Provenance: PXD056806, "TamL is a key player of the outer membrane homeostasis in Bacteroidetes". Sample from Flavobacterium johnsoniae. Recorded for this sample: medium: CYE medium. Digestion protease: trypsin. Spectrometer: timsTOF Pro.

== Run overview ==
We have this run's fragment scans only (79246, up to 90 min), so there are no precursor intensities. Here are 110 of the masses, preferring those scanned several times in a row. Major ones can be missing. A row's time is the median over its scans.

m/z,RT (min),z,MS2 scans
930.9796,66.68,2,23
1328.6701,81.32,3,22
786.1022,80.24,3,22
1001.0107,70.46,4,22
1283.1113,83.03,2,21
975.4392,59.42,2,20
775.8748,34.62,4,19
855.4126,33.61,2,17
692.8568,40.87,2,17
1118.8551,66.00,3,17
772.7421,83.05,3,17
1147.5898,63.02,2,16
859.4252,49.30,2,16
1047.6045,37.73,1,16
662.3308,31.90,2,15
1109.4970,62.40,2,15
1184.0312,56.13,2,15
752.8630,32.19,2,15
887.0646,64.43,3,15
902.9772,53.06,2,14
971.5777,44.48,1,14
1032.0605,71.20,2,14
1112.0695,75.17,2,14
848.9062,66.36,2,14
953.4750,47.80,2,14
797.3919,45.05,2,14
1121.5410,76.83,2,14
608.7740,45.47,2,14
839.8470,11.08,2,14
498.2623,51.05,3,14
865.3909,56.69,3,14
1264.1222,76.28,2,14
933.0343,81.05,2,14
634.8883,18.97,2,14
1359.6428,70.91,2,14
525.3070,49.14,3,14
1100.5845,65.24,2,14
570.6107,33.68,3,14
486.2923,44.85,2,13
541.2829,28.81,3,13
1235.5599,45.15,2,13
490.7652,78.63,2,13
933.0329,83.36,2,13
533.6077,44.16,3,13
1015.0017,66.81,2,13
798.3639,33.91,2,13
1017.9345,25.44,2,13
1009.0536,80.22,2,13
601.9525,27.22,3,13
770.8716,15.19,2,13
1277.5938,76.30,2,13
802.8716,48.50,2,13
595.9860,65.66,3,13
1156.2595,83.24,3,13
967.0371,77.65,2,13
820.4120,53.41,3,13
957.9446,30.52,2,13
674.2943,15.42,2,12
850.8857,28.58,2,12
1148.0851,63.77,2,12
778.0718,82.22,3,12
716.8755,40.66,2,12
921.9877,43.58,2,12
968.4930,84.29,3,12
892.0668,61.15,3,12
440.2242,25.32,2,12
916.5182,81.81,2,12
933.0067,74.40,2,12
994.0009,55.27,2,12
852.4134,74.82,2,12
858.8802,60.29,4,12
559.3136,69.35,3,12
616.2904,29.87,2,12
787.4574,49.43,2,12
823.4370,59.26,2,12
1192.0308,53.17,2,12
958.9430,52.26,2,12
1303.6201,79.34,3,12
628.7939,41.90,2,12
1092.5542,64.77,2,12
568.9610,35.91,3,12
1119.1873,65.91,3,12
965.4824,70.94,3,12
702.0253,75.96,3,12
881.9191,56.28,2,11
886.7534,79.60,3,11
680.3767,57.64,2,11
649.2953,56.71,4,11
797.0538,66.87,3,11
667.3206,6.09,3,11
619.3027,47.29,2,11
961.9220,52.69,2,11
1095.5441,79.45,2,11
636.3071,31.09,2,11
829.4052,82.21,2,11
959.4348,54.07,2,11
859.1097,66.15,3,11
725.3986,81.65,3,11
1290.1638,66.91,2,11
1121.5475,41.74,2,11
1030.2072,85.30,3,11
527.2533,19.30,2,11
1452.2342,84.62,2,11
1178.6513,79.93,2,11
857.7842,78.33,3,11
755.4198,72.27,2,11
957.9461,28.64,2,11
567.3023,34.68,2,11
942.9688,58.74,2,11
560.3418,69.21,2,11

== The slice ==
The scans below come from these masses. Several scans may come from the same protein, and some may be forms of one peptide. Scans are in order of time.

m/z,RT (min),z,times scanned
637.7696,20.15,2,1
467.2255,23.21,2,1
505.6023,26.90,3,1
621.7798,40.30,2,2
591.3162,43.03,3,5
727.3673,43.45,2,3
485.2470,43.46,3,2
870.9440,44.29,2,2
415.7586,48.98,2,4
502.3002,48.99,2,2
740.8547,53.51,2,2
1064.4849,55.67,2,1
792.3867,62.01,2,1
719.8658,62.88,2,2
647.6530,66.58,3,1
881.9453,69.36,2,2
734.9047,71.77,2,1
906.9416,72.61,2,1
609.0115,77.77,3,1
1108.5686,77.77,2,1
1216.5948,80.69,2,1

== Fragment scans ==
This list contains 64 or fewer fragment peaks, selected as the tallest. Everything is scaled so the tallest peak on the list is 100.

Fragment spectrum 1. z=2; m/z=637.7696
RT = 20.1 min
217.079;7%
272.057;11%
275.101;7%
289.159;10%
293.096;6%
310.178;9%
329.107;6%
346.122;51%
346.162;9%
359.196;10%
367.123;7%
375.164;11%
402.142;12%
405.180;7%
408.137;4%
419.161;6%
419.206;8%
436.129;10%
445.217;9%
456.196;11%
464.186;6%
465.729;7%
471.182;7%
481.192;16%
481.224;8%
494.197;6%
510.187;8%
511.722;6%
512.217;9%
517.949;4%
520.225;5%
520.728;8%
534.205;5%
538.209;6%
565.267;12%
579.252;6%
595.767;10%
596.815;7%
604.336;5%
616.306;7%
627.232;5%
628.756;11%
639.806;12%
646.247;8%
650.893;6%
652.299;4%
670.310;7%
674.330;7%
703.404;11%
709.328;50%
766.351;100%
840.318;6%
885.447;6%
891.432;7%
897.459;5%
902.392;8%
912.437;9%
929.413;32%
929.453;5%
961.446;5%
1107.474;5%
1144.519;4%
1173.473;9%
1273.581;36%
Ion assignments: 289.159 y2 +NR, 565.267 y4 +FE, 652.299 y5 +S, 709.328 y6 +G, 766.351 y7 +G, 929.413 y8 +Y, 1173.473 y10 +DE, 217.079 b2 +TD, 346.122 b3 +E, 346.162 y6-H2O²⁺, 375.164 y7-NH3²⁺, 456.196 y8-H2O²⁺, 520.728 y9-H2O²⁺, 628.756 p-H2O²⁺, 408.137 DEY internal
Possible sequences: {"TDEYGGSFENR": 0.99}
From: NADH:flavin oxidoreductase/NADH oxidase (Fjoh_1165, A5FKS1)

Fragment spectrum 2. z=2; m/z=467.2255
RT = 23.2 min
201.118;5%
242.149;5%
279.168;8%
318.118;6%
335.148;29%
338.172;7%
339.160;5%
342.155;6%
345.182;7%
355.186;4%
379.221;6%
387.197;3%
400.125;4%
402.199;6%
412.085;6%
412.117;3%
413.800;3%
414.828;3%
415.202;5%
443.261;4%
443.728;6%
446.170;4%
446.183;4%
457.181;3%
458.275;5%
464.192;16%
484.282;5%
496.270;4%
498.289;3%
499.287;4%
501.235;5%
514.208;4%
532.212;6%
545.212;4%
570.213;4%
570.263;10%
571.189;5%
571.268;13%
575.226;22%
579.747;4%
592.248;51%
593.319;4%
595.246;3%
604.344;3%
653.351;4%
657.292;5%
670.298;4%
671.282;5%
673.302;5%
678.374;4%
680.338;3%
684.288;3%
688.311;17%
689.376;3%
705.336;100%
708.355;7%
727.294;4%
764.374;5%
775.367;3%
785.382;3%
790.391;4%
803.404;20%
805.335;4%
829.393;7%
Ion assignments: 335.148 y2 +C[+57.0215]R, 464.192 y3 +E, 592.248 y4 +Q, 705.336 y5 +L, 318.118 y2-NH3, 446.183 y3-H2O, 575.226 y4-NH3, 688.311 y5-NH3, 242.149 LQ internal
Possible sequences: {"DILQEC[+57.0215]R": 0.99}
From: acyl-CoA oxidase (SAMN05444388_104191, A0A1M5MJ46)

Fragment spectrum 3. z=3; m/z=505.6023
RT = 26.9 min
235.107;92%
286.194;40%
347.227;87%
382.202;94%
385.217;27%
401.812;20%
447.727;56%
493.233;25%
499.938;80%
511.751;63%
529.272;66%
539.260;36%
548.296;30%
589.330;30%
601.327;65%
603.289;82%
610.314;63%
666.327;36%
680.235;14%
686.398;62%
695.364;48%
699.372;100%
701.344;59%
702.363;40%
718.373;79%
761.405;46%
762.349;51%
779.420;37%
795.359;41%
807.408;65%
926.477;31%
Ion assignments: 347.227 y3 +LSK, 589.330 y5 +NQ, 718.373 y6 +E, 926.477 b8, 701.344 y6-NH3, 779.420 b7-H2O, 511.751 b9-H2O²⁺, 499.938 p-NH3³⁺
Possible sequences: {"HIKDGFVENQLSK": 0.90}
From: GSCFA domain-containing protein (Fjoh_1897, A5FIN8)

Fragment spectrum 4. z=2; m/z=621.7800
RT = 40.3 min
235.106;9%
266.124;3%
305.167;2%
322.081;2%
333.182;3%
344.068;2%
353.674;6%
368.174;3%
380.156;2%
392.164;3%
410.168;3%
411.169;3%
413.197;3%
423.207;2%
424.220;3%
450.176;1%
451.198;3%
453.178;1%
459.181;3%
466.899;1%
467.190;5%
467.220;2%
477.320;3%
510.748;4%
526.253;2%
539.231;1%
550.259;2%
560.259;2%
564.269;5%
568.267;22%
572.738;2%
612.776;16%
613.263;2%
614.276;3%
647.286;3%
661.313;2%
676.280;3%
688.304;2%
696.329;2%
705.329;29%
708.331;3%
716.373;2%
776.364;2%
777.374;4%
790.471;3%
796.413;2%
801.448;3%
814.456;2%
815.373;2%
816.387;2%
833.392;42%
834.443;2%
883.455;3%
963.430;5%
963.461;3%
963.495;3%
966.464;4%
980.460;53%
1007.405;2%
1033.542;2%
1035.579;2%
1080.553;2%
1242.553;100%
Ion assignments: 467.220 y3 +YER, 568.267 y4 +T, 705.329 y5 +H, 776.364 y6 +A, 833.392 y7 +G, 980.460 y8 +F, 564.269 y9²⁺ +F, 410.168 b3 +DFF, 467.190 b4 +G, 550.259 y4-H2O, 688.304 y5-NH3, 815.373 y7-H2O, 963.430 y8-NH3, 392.164 b3-H2O, 235.106 a2, 612.776 p-H2O²⁺, 613.263 p-NH3²⁺, 1242.553 p, 266.124 GAH internal
Possible sequences: {"DFFGAHTYER": 0.99}
From: 6-phosphogluconate dehydrogenase, decarboxylating (Fjoh_4799, A5FAH3)

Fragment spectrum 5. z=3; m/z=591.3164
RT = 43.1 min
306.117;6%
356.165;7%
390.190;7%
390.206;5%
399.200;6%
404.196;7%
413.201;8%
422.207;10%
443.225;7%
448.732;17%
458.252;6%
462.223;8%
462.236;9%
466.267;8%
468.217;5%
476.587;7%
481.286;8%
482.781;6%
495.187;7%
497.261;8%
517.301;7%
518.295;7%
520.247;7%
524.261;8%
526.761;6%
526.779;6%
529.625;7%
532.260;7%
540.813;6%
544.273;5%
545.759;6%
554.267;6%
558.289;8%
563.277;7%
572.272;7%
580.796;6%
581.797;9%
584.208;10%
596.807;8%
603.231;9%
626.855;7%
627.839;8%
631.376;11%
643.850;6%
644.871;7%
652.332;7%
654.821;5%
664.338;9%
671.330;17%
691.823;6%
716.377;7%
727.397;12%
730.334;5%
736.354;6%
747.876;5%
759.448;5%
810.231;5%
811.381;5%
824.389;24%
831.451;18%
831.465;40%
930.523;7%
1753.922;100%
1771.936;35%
Ion assignments: 517.301 y4, 831.451 y7 +SNI, 930.523 y8 +V, 529.625 y13³⁺, 727.397 y6-NH3, 306.117 b3-NH3, 584.208 b5-NH3, 356.165 b6-H2O²⁺, 824.389 b7-H2O, 413.201 b7-NH3²⁺, 462.236 b8-H2O²⁺, 563.277 b10-NH3²⁺, 747.876 b13-H2O²⁺, 1771.936 p
Possible sequences: {"QGHYDKIVSNIQEIK": 0.60}
From: Glutamine--fructose-6-phosphate aminotransferase [isomerizing] (glmS, A0A1M5R4V5), if the peptide is right

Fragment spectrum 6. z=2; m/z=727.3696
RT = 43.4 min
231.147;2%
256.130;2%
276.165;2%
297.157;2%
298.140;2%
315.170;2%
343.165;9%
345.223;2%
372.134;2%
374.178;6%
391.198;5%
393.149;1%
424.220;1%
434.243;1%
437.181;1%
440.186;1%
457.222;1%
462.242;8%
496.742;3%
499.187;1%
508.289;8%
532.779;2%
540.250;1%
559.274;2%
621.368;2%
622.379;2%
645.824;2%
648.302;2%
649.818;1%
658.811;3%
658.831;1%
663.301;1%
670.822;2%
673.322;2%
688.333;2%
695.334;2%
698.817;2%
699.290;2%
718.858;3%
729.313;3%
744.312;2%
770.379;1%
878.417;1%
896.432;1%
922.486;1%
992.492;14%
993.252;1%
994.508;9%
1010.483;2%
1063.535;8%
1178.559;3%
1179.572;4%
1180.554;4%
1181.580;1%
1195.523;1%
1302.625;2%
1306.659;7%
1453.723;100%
Ion assignments: 345.223 y3 +LGR, 508.289 y4 +Y, 621.368 y5 +L, 992.492 y8 +PNC[+57.0215], 1063.535 y9 +A, 1178.559 y10 +D, 1306.659 y11 +K, 276.165 b2 +FK, 391.198 b3 +D, 462.242 b4 +A, 673.322 b6 +PN, 878.417 y7-NH3, 374.178 b3-NH3, 718.858 p-NH3²⁺, 1453.723 p, 372.134 PNC[+57.0215] internal, 437.181 C[+57.0215]LY internal, 1179.572 y10 isotope
Possible sequences: {"FKDAPNC[+57.0215]LYLGR": 0.99}
From: Glutamine--fructose-6-phosphate aminotransferase [isomerizing] (glmS, A0A1M5R4V5)

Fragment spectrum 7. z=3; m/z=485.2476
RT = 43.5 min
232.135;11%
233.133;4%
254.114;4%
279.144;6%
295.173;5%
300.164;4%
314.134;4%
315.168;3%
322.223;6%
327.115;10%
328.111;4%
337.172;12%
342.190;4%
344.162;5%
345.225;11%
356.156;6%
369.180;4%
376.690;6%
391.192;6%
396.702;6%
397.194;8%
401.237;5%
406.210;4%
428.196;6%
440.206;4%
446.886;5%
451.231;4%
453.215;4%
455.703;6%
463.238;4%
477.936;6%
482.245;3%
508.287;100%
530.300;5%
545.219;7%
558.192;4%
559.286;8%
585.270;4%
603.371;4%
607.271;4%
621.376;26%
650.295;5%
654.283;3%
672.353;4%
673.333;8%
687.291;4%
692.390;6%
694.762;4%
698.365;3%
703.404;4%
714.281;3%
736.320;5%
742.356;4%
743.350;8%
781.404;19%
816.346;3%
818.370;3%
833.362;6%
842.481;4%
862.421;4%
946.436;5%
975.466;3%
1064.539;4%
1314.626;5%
The same neutral mass as scan 6, at another charge and at about the same time. Shared peaks include that scan's b3, b6, y3, y4 and y5.
Ion assignments: 345.225 y3 +LGR, 508.287 y4 +Y, 621.376 y5 +L, 781.404 y6 +C[+57.0215], 391.192 b3 +FKD, 559.286 b5 +AP, 673.333 b6 +N, 337.172 b6²⁺, 833.362 b7 +C[+57.0215], 946.436 b8 +L, 975.466 y8-NH3, 816.346 b7-NH3, 315.168 KDA internal
Possible sequences: {"FKDAPNC[+57.0215]LYLGR": 0.99}
From: Glutamine--fructose-6-phosphate aminotransferase [isomerizing] (glmS, A0A1M5R4V5)

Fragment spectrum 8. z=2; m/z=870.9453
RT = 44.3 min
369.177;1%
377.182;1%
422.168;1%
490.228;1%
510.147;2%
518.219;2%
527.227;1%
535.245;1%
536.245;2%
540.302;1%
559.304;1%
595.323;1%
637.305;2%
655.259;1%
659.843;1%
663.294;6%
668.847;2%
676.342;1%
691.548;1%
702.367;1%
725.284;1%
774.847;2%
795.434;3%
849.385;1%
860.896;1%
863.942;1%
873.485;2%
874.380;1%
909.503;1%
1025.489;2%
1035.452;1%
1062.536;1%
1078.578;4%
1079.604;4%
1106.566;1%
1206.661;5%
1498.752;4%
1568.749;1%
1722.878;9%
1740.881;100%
Ion assignments: 795.434 y6, 1078.578 y9 +PSV, 1206.661 y10 +Q, 1498.752 y12 +YE, 535.245 b4, 663.294 b5 +Q, 702.367 b12²⁺, 536.245 y4-H2O, 595.323 y10-NH3²⁺, 659.843 y11-NH3²⁺, 1740.881 p
Possible sequences: {"EIYEQPSVIKDTYR": 0.90}
From: Glutamine--fructose-6-phosphate aminotransferase [isomerizing] (glmS, A0A1M5R4V5)

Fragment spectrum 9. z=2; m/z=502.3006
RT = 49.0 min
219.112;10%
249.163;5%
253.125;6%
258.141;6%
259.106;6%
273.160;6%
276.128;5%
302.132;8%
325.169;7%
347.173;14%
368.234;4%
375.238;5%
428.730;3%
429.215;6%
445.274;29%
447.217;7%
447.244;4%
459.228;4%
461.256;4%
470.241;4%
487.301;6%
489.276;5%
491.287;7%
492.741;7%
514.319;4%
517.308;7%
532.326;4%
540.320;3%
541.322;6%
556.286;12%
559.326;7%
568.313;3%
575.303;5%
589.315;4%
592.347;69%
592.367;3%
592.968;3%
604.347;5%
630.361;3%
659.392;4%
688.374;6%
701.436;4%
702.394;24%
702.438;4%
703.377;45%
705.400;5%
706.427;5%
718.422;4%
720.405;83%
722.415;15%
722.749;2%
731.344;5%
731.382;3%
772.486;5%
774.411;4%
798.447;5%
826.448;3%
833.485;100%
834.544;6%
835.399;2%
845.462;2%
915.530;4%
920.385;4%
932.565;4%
Ion assignments: 445.274 y4, 592.347 y5 +F, 720.405 y6 +Q, 833.485 y7 +I, 932.565 y8 +V, 559.326 b5, 630.361 b6 +A, 258.141 y2-NH3, 703.377 y6-NH3, 915.530 y8-NH3, 541.322 b5-H2O, 219.112 FA internal, 347.173 QFA internal
Possible sequences: {"AVIQFAVQK": 0.99}
From: 6-phosphogluconate dehydrogenase, decarboxylating (Fjoh_4799, A5FAH3)

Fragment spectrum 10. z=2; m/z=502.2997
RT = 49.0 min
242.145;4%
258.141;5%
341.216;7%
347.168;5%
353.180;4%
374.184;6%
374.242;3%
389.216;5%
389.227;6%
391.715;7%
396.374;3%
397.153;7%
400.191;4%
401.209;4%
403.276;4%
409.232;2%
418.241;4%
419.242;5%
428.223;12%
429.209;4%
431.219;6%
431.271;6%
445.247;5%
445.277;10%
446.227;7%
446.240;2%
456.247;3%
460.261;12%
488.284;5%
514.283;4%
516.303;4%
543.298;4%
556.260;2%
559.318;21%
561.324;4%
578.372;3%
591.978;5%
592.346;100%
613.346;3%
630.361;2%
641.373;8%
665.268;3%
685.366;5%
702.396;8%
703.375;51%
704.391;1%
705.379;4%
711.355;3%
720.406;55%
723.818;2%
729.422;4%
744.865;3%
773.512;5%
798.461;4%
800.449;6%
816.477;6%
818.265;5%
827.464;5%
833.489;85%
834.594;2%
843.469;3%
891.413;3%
Same precursor as scan 9 and at about the same time. The peaks in common include scan 9's b5, b6, y4, y5, y6 and y7.
Ion assignments: 374.242 y3 +VQK, 445.277 y4 +A, 592.346 y5 +F, 720.406 y6 +Q, 833.489 y7 +I, 559.318 b5, 630.361 b6 +A, 729.422 b7 +V, 258.141 y2-NH3, 703.375 y6-NH3, 341.216 VIQ internal, 389.216 IQF internal, 446.240 QFAV internal, 488.284 VIQF internal
Possible sequences: {"AVIQFAVQK": 0.99}
From: 6-phosphogluconate dehydrogenase, decarboxylating (Fjoh_4799, A5FAH3)

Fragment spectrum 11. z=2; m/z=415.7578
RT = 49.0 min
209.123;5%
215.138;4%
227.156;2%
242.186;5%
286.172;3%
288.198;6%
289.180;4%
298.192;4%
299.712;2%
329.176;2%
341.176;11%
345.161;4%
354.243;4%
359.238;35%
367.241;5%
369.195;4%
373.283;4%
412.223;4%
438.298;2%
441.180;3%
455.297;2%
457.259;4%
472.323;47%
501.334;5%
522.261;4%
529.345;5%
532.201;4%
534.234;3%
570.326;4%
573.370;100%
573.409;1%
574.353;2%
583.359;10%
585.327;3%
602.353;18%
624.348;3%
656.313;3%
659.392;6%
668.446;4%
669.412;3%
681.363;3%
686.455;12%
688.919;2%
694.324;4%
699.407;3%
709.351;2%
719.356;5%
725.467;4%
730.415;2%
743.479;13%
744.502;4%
Ion assignments: 288.198 y2 +IR, 359.238 y3 +A, 472.323 y4 +I, 573.370 y5 +T, 686.455 y6 +L, 743.479 y7 +G, 455.297 y4-NH3, 668.446 y6-H2O, 725.467 y7-H2O, 341.176 b4-H2O, 215.138 LT internal
Possible sequences: {"SGLTIAIR": 0.99}
From: acyl-CoA oxidase (SAMN05444388_104191, A0A1M5MJ46)

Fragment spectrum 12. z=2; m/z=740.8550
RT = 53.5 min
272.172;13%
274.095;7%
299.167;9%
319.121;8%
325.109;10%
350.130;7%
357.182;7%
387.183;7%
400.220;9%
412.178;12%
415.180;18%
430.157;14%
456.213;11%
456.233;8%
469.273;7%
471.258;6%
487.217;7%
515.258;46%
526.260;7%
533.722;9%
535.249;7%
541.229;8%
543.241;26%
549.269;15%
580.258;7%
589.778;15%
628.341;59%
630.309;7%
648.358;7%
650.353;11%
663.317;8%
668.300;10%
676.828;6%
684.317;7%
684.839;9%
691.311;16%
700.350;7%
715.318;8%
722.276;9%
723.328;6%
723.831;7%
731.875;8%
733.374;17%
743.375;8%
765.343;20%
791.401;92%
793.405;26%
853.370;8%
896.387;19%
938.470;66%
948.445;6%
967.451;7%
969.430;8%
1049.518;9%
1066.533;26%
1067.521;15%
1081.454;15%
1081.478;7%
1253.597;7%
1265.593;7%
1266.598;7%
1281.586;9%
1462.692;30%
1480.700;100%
Ion assignments: 272.172 y2 +PR, 515.258 y4 +DQ, 628.341 y5 +L, 791.401 y6 +Y, 938.470 y7 +F, 1066.533 y8 +Q, 684.317 y11²⁺ +DGE, 415.180 b4, 543.241 b5 +Q, 853.370 b7 +FY, 1081.478 b9 +LD, 1049.518 y8-NH3, 589.778 y9-NH3²⁺, 948.445 b8-H2O, 1480.700 p, 430.157 DGEQ internal
Possible sequences: {"IDGEQFYLDQPR": 0.99}
From: Outer membrane protein beta-barrel domain-containing protein (Fjoh_1745, A5FJ38)

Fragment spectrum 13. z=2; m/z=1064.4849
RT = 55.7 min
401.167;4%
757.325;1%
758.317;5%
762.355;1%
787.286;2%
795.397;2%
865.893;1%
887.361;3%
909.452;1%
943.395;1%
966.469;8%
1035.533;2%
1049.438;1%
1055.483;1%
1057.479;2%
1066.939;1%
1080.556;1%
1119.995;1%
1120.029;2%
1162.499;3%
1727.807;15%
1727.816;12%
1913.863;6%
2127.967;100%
Ion assignments: 795.397 y8, 909.452 y9 +N, 966.469 y10 +G, 1727.807 y16, 1913.863 y18 +GE, 401.167 b4, 757.325 b7 +PC[+57.0215]V, 1049.438 b9 +EY, 1162.499 b10 +L, 1055.483 p-H2O²⁺, 2127.967 p, 762.355 PC[+57.0215]VEYL internal
Possible sequences: {"VDGEPC[+57.0215]VEYLGNGSAGNYVK": 0.90}
From: 6-phosphogluconate dehydrogenase, decarboxylating (Fjoh_4799, A5FAH3)

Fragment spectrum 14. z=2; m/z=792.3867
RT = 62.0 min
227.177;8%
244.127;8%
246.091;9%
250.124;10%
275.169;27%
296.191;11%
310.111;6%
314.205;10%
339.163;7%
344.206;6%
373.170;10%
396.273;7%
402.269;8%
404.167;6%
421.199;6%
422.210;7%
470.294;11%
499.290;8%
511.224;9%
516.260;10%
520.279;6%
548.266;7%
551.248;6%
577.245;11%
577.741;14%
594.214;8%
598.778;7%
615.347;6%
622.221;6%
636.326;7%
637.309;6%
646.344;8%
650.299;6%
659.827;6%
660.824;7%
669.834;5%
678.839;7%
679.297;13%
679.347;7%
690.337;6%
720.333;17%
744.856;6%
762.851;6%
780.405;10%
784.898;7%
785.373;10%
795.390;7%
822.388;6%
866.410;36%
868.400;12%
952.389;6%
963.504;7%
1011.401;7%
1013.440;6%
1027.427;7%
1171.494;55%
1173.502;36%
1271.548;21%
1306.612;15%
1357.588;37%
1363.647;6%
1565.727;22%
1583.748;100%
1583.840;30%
Ion assignments: 275.169 y3 +AGK, 720.333 y7, 1027.427 y9 +C[+57.0215]F, 1171.494 y11 +GS, 1357.588 y13 +SV, 679.297 y13²⁺, 227.177 b2 +IL, 314.205 b3 +S, 470.294 b5 +VG, 577.245 y11-H2O²⁺, 577.741 y11-NH3²⁺, 296.191 b3-H2O, 1583.748 p, 244.127 SVG internal
Possible sequences: {"ILSVGSC[+57.0215]FAENMAGK": 0.99}
From: GSCFA domain-containing protein (Fjoh_1897, A5FIN8)

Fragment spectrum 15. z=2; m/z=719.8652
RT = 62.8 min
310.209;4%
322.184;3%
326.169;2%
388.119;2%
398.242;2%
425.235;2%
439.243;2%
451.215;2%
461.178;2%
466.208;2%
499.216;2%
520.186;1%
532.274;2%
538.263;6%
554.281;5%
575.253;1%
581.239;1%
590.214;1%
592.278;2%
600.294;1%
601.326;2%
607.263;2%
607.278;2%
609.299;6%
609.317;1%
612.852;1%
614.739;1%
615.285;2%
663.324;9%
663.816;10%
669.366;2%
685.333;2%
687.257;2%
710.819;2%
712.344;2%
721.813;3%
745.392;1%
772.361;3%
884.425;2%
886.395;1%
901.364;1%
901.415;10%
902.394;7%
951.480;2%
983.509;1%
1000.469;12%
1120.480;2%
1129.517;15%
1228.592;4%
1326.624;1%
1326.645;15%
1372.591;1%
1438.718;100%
Ion assignments: 322.184 y2 +FR, 538.263 y4 +SE, 609.299 y5 +A, 772.361 y6 +Y, 901.415 y7 +E, 451.215 y7²⁺, 1000.469 y8 +V, 1129.517 y9 +E, 1228.592 y10 +V, 663.324 y11²⁺ +P, 310.209 b3 +IPV, 592.278 y5-NH3, 1438.718 p, 326.169 PVE internal, 554.281 PVEVE internal
Possible sequences: {"IPVEVEYASEFR": 0.99}
From: Glutamine--fructose-6-phosphate aminotransferase [isomerizing] (glmS, A0A1M5R4V5)

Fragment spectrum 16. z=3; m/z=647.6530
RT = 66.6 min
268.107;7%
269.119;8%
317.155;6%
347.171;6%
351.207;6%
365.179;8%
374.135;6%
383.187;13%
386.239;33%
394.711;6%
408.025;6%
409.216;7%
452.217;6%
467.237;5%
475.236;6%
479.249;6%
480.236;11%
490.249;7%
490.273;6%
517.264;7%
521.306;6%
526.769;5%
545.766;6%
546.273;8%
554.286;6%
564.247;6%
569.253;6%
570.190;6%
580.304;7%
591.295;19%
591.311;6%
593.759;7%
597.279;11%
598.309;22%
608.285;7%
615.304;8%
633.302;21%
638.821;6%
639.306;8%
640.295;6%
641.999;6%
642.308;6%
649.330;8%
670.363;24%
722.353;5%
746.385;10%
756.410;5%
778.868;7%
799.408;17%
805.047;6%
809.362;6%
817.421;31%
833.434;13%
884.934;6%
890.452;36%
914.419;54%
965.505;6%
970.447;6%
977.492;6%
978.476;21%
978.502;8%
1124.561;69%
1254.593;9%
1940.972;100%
Ion assignments: 386.239 y4, 670.363 y6 +FH, 833.434 y7 +Y, 890.452 y8 +G, 977.492 y9 +S, 1124.561 y10 +F, 598.309 y11²⁺ +A, 633.302 b5, 317.155 b5²⁺, 746.385 b6 +L, 817.421 b7 +A, 409.216 b7²⁺, 480.236 y9-H2O²⁺, 365.179 b6-NH3²⁺, 799.408 b7-H2O, 517.264 b9-H2O²⁺, 545.766 b10-H2O²⁺, 1254.593 b11-NH3, 1940.972 p
Possible sequences: {"KNNFELAFSGYFHPAAK": 0.90}
From: Outer membrane protein beta-barrel domain-containing protein (Fjoh_1745, A5FJ38)

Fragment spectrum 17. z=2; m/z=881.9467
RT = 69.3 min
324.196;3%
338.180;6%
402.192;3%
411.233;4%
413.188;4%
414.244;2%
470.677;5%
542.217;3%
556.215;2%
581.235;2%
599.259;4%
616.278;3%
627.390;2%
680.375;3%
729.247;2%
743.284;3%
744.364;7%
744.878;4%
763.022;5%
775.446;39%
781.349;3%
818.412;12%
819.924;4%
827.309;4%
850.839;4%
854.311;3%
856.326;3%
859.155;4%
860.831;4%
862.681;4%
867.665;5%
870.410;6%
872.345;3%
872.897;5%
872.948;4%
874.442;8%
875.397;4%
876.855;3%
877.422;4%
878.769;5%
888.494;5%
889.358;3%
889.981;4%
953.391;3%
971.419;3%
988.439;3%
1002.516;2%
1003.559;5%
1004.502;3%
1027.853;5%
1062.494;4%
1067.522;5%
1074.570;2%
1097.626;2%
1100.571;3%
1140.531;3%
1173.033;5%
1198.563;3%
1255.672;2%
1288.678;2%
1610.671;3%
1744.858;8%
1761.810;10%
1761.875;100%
Ion assignments: 338.180 y2 +YR, 775.446 y6, 1003.559 y8 +EV, 744.364 y14²⁺, 616.278 b6, 889.358 b9 +GSE, 988.439 b10 +V, 1198.563 b12 +PI, 413.188 b4-NH3, 542.217 b5-NH3, 872.345 b9-NH3, 971.419 b10-NH3, 872.948 p-H2O²⁺
Possible sequences: {"QFGPEGGSEVPILNYR": 0.90}
From: acyl-CoA oxidase (SAMN05444388_104191, A0A1M5MJ46)

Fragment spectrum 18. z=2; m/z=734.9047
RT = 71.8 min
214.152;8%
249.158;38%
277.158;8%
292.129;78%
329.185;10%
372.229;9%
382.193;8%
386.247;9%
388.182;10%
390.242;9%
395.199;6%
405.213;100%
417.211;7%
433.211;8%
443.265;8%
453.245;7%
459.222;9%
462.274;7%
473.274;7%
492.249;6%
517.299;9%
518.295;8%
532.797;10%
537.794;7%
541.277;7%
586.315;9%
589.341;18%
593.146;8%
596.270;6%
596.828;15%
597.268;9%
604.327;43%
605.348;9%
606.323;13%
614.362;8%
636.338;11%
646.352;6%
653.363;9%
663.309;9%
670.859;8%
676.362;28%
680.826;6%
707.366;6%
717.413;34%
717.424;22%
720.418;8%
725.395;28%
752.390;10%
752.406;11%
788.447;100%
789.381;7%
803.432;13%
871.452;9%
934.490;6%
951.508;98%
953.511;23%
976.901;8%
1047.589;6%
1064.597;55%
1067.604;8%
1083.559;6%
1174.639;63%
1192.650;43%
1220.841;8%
Ion assignments: 517.299 y4, 604.327 y5 +S, 717.413 y6 +L, 788.447 y7 +A, 951.508 y8 +Y, 1064.597 y9 +L, 532.797 y9²⁺, 1192.650 y10 +Q, 596.828 y10²⁺, 277.158 b2 +LY, 405.213 b3 +Q, 518.295 b4 +L, 752.406 b6 +YA, 586.315 y5-H2O, 1047.589 y9-NH3, 1174.639 y10-H2O, 388.182 b3-NH3, 934.490 b8-H2O, 249.158 a2, 292.129 YQ internal
Possible sequences: {"LYQLYALSQIEK": 0.99}
From: acyl-CoA oxidase (SAMN05444388_104191, A0A1M5MJ46)

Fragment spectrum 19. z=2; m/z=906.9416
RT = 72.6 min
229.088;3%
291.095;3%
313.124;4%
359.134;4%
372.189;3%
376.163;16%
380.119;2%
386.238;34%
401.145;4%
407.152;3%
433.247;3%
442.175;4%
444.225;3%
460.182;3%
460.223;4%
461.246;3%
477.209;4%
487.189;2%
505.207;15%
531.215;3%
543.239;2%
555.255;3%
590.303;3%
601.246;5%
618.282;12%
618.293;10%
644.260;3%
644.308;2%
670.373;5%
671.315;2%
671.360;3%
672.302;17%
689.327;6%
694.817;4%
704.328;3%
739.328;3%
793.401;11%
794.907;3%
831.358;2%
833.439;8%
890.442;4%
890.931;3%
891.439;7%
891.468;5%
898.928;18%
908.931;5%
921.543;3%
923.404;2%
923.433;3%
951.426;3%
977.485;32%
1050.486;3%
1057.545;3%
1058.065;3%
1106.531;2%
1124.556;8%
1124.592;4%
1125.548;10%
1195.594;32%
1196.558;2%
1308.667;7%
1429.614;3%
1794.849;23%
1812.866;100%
Compared with scan 16, this peptide measures about 128.07 Da lighter. Recurring here: that scan's y4, y6, y7, y8, y9 and y10.
Ion assignments: 386.238 y4, 670.373 y6 +FH, 833.439 y7 +Y, 890.442 y8 +G, 977.485 y9 +S, 1124.556 y10 +F, 1195.594 y11 +A, 1308.667 y12 +L, 376.163 b3 +NNF, 505.207 b4 +E, 618.293 b5 +L, 689.327 b6 +A, 923.433 b8 +FS, 1106.531 y10-H2O, 359.134 b3-NH3, 487.189 b4-H2O, 671.315 b6-H2O, 672.302 b6-NH3, 477.209 a4, 1812.866 p
Possible sequences: {"NNFELAFSGYFHPAAK": 0.99}
From: Outer membrane protein beta-barrel domain-containing protein (Fjoh_1745, A5FJ38)

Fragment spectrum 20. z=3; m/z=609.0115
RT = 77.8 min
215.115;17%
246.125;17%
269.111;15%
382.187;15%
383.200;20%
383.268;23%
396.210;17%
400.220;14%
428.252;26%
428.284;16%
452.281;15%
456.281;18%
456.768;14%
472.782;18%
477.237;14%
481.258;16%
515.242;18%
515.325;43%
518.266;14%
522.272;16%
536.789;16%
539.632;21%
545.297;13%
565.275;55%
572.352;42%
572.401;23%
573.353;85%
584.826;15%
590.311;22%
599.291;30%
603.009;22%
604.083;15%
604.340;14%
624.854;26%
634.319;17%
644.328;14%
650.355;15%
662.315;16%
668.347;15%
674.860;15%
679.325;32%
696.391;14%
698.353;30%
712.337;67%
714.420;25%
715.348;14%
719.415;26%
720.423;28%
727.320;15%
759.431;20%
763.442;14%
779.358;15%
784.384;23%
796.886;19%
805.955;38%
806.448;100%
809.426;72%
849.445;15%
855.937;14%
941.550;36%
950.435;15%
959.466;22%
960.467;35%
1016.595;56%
Ion assignments: 515.325 y5, 572.352 y6 +G, 719.415 y7 +F, 806.448 y8 +S, 1016.595 y10 +PI, 428.252 b4, 809.426 b7 +MHI, 215.115 y2-NH3, 624.854 y12-H2O²⁺, 679.325 b6-NH3, 396.210 b7-H2O²⁺, 545.297 b10-NH3²⁺, 603.009 p-H2O³⁺, 382.187 LMH internal, 481.258 VLMH internal
Possible sequences: {"NTVLMHIPISFGLAVGR": 0.90}
From: Outer membrane protein beta-barrel domain-containing protein (Fjoh_1745, A5FJ38)

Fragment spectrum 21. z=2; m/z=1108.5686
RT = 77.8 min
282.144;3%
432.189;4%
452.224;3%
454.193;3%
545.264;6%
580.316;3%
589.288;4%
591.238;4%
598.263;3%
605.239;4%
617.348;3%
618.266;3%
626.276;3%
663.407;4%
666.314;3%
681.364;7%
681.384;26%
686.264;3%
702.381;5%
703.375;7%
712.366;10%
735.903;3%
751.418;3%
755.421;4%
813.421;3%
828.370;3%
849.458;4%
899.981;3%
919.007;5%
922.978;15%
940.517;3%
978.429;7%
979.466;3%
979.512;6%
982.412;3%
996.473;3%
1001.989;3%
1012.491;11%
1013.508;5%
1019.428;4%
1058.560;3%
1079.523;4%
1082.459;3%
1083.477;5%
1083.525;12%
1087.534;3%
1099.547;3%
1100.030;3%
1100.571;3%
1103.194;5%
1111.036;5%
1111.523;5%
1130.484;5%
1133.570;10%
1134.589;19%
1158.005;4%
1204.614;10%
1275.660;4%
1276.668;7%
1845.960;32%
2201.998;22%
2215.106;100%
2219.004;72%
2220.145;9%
Ion assignments: none
Possible sequences: no reliable match

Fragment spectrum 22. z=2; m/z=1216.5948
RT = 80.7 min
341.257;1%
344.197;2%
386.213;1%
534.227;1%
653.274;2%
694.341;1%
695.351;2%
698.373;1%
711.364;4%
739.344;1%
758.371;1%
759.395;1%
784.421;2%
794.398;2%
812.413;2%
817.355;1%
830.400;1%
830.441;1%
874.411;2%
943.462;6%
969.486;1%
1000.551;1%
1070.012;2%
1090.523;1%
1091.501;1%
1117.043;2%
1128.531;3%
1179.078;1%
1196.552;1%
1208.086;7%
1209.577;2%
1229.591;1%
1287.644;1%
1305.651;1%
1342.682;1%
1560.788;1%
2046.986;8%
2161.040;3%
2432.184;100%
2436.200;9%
Ion assignments: 758.371 y6, 1128.531 y11, 1229.591 y12 +T, 1342.682 y13 +L, 2046.986 y19, 2161.040 y20 +N, 711.364 b7, 812.413 b8 +T, 943.462 b9 +M, 1090.523 b10 +F, 1560.788 b16, 694.341 b7-NH3, 794.398 b8-H2O, 1287.644 b12-NH3, 784.421 a8, 1208.086 p-NH3²⁺, 2432.184 p
Possible sequences: {"SIANPDITMFLTGAGANYVSDFK": 0.90}
From: Uncharacterized conserved protein (SAMN05444388_101791, A0A1M6Q3G6)

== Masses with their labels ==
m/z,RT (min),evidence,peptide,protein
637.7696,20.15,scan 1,TDEYGGSFENR,NADH:flavin oxidoreductase/NADH oxidase (A5FKS1)
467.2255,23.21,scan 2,DILQEC[+57.0215]R,acyl-CoA oxidase (A0A1M5MJ46)
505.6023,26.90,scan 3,HIKDGFVENQLSK,GSCFA domain-containing protein (A5FIN8)
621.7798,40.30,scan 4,DFFGAHTYER,"6-phosphogluconate dehydrogenase, decarboxylating (A5FAH3)"
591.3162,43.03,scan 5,QGHYDKIVSNIQEIK (uncertain),"glmS, if the peptide is right"
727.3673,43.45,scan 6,FKDAPNC[+57.0215]LYLGR,glmS
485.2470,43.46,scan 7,FKDAPNC[+57.0215]LYLGR,glmS
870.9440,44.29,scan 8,EIYEQPSVIKDTYR,glmS
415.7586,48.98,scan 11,SGLTIAIR,acyl-CoA oxidase (A0A1M5MJ46)
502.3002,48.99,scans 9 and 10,AVIQFAVQK,"6-phosphogluconate dehydrogenase, decarboxylating (A5FAH3)"
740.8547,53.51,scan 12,IDGEQFYLDQPR,Outer membrane protein beta-barrel domain-containing protein (A5FJ38)
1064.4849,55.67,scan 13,VDGEPC[+57.0215]VEYLGNGSAGNYVK,"6-phosphogluconate dehydrogenase, decarboxylating (A5FAH3)"
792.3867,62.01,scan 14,ILSVGSC[+57.0215]FAENMAGK,GSCFA domain-containing protein (A5FIN8)
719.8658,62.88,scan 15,IPVEVEYASEFR,glmS
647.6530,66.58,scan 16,KNNFELAFSGYFHPAAK,Outer membrane protein beta-barrel domain-containing protein (A5FJ38)
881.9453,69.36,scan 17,QFGPEGGSEVPILNYR,acyl-CoA oxidase (A0A1M5MJ46)
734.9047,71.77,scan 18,LYQLYALSQIEK,acyl-CoA oxidase (A0A1M5MJ46)
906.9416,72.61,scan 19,NNFELAFSGYFHPAAK,Outer membrane protein beta-barrel domain-containing protein (A5FJ38)
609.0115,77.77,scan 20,NTVLMHIPISFGLAVGR,Outer membrane protein beta-barrel domain-containing protein (A5FJ38)
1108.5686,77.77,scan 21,unlabelled,-
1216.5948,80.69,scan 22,SIANPDITMFLTGAGANYVSDFK,Uncharacterized conserved protein (A0A1M6Q3G6)

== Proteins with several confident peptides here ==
- Scans 2, 11, 17 and 18: 4 peptides of acyl-CoA oxidase (SAMN05444388_104191, A0A1M5MJ46). These scans cover residues 430-437, 444-459, 514-520 and 687-698 of its 752 residues.
- Scans 3 and 14: 2 peptides of GSCFA domain-containing protein (Fjoh_1897, A5FIN8). These scans cover residues 22-36 and 190-202 of its 319 residues.
- Scans 4, 9, 10 and 13: 3 peptides of 6-phosphogluconate dehydrogenase, decarboxylating (Fjoh_4799, A5FAH3). These scans cover residues 164-183, 407-415 and 447-456 of its 469 residues.
- Scans 6, 7, 8 and 15: 3 peptides of Glutamine--fructose-6-phosphate aminotransferase [isomerizing] (glmS, A0A1M5R4V5). These scans cover residues 262-275, 328-339 and 469-480 of its 616 residues. Scan 5 may belong here too.
- Scans 12, 16, 19 and 20: 4 peptides of Outer membrane protein beta-barrel domain-containing protein (Fjoh_1745, A5FJ38). These scans cover residues 89-100 and 150-183 of its 198 residues.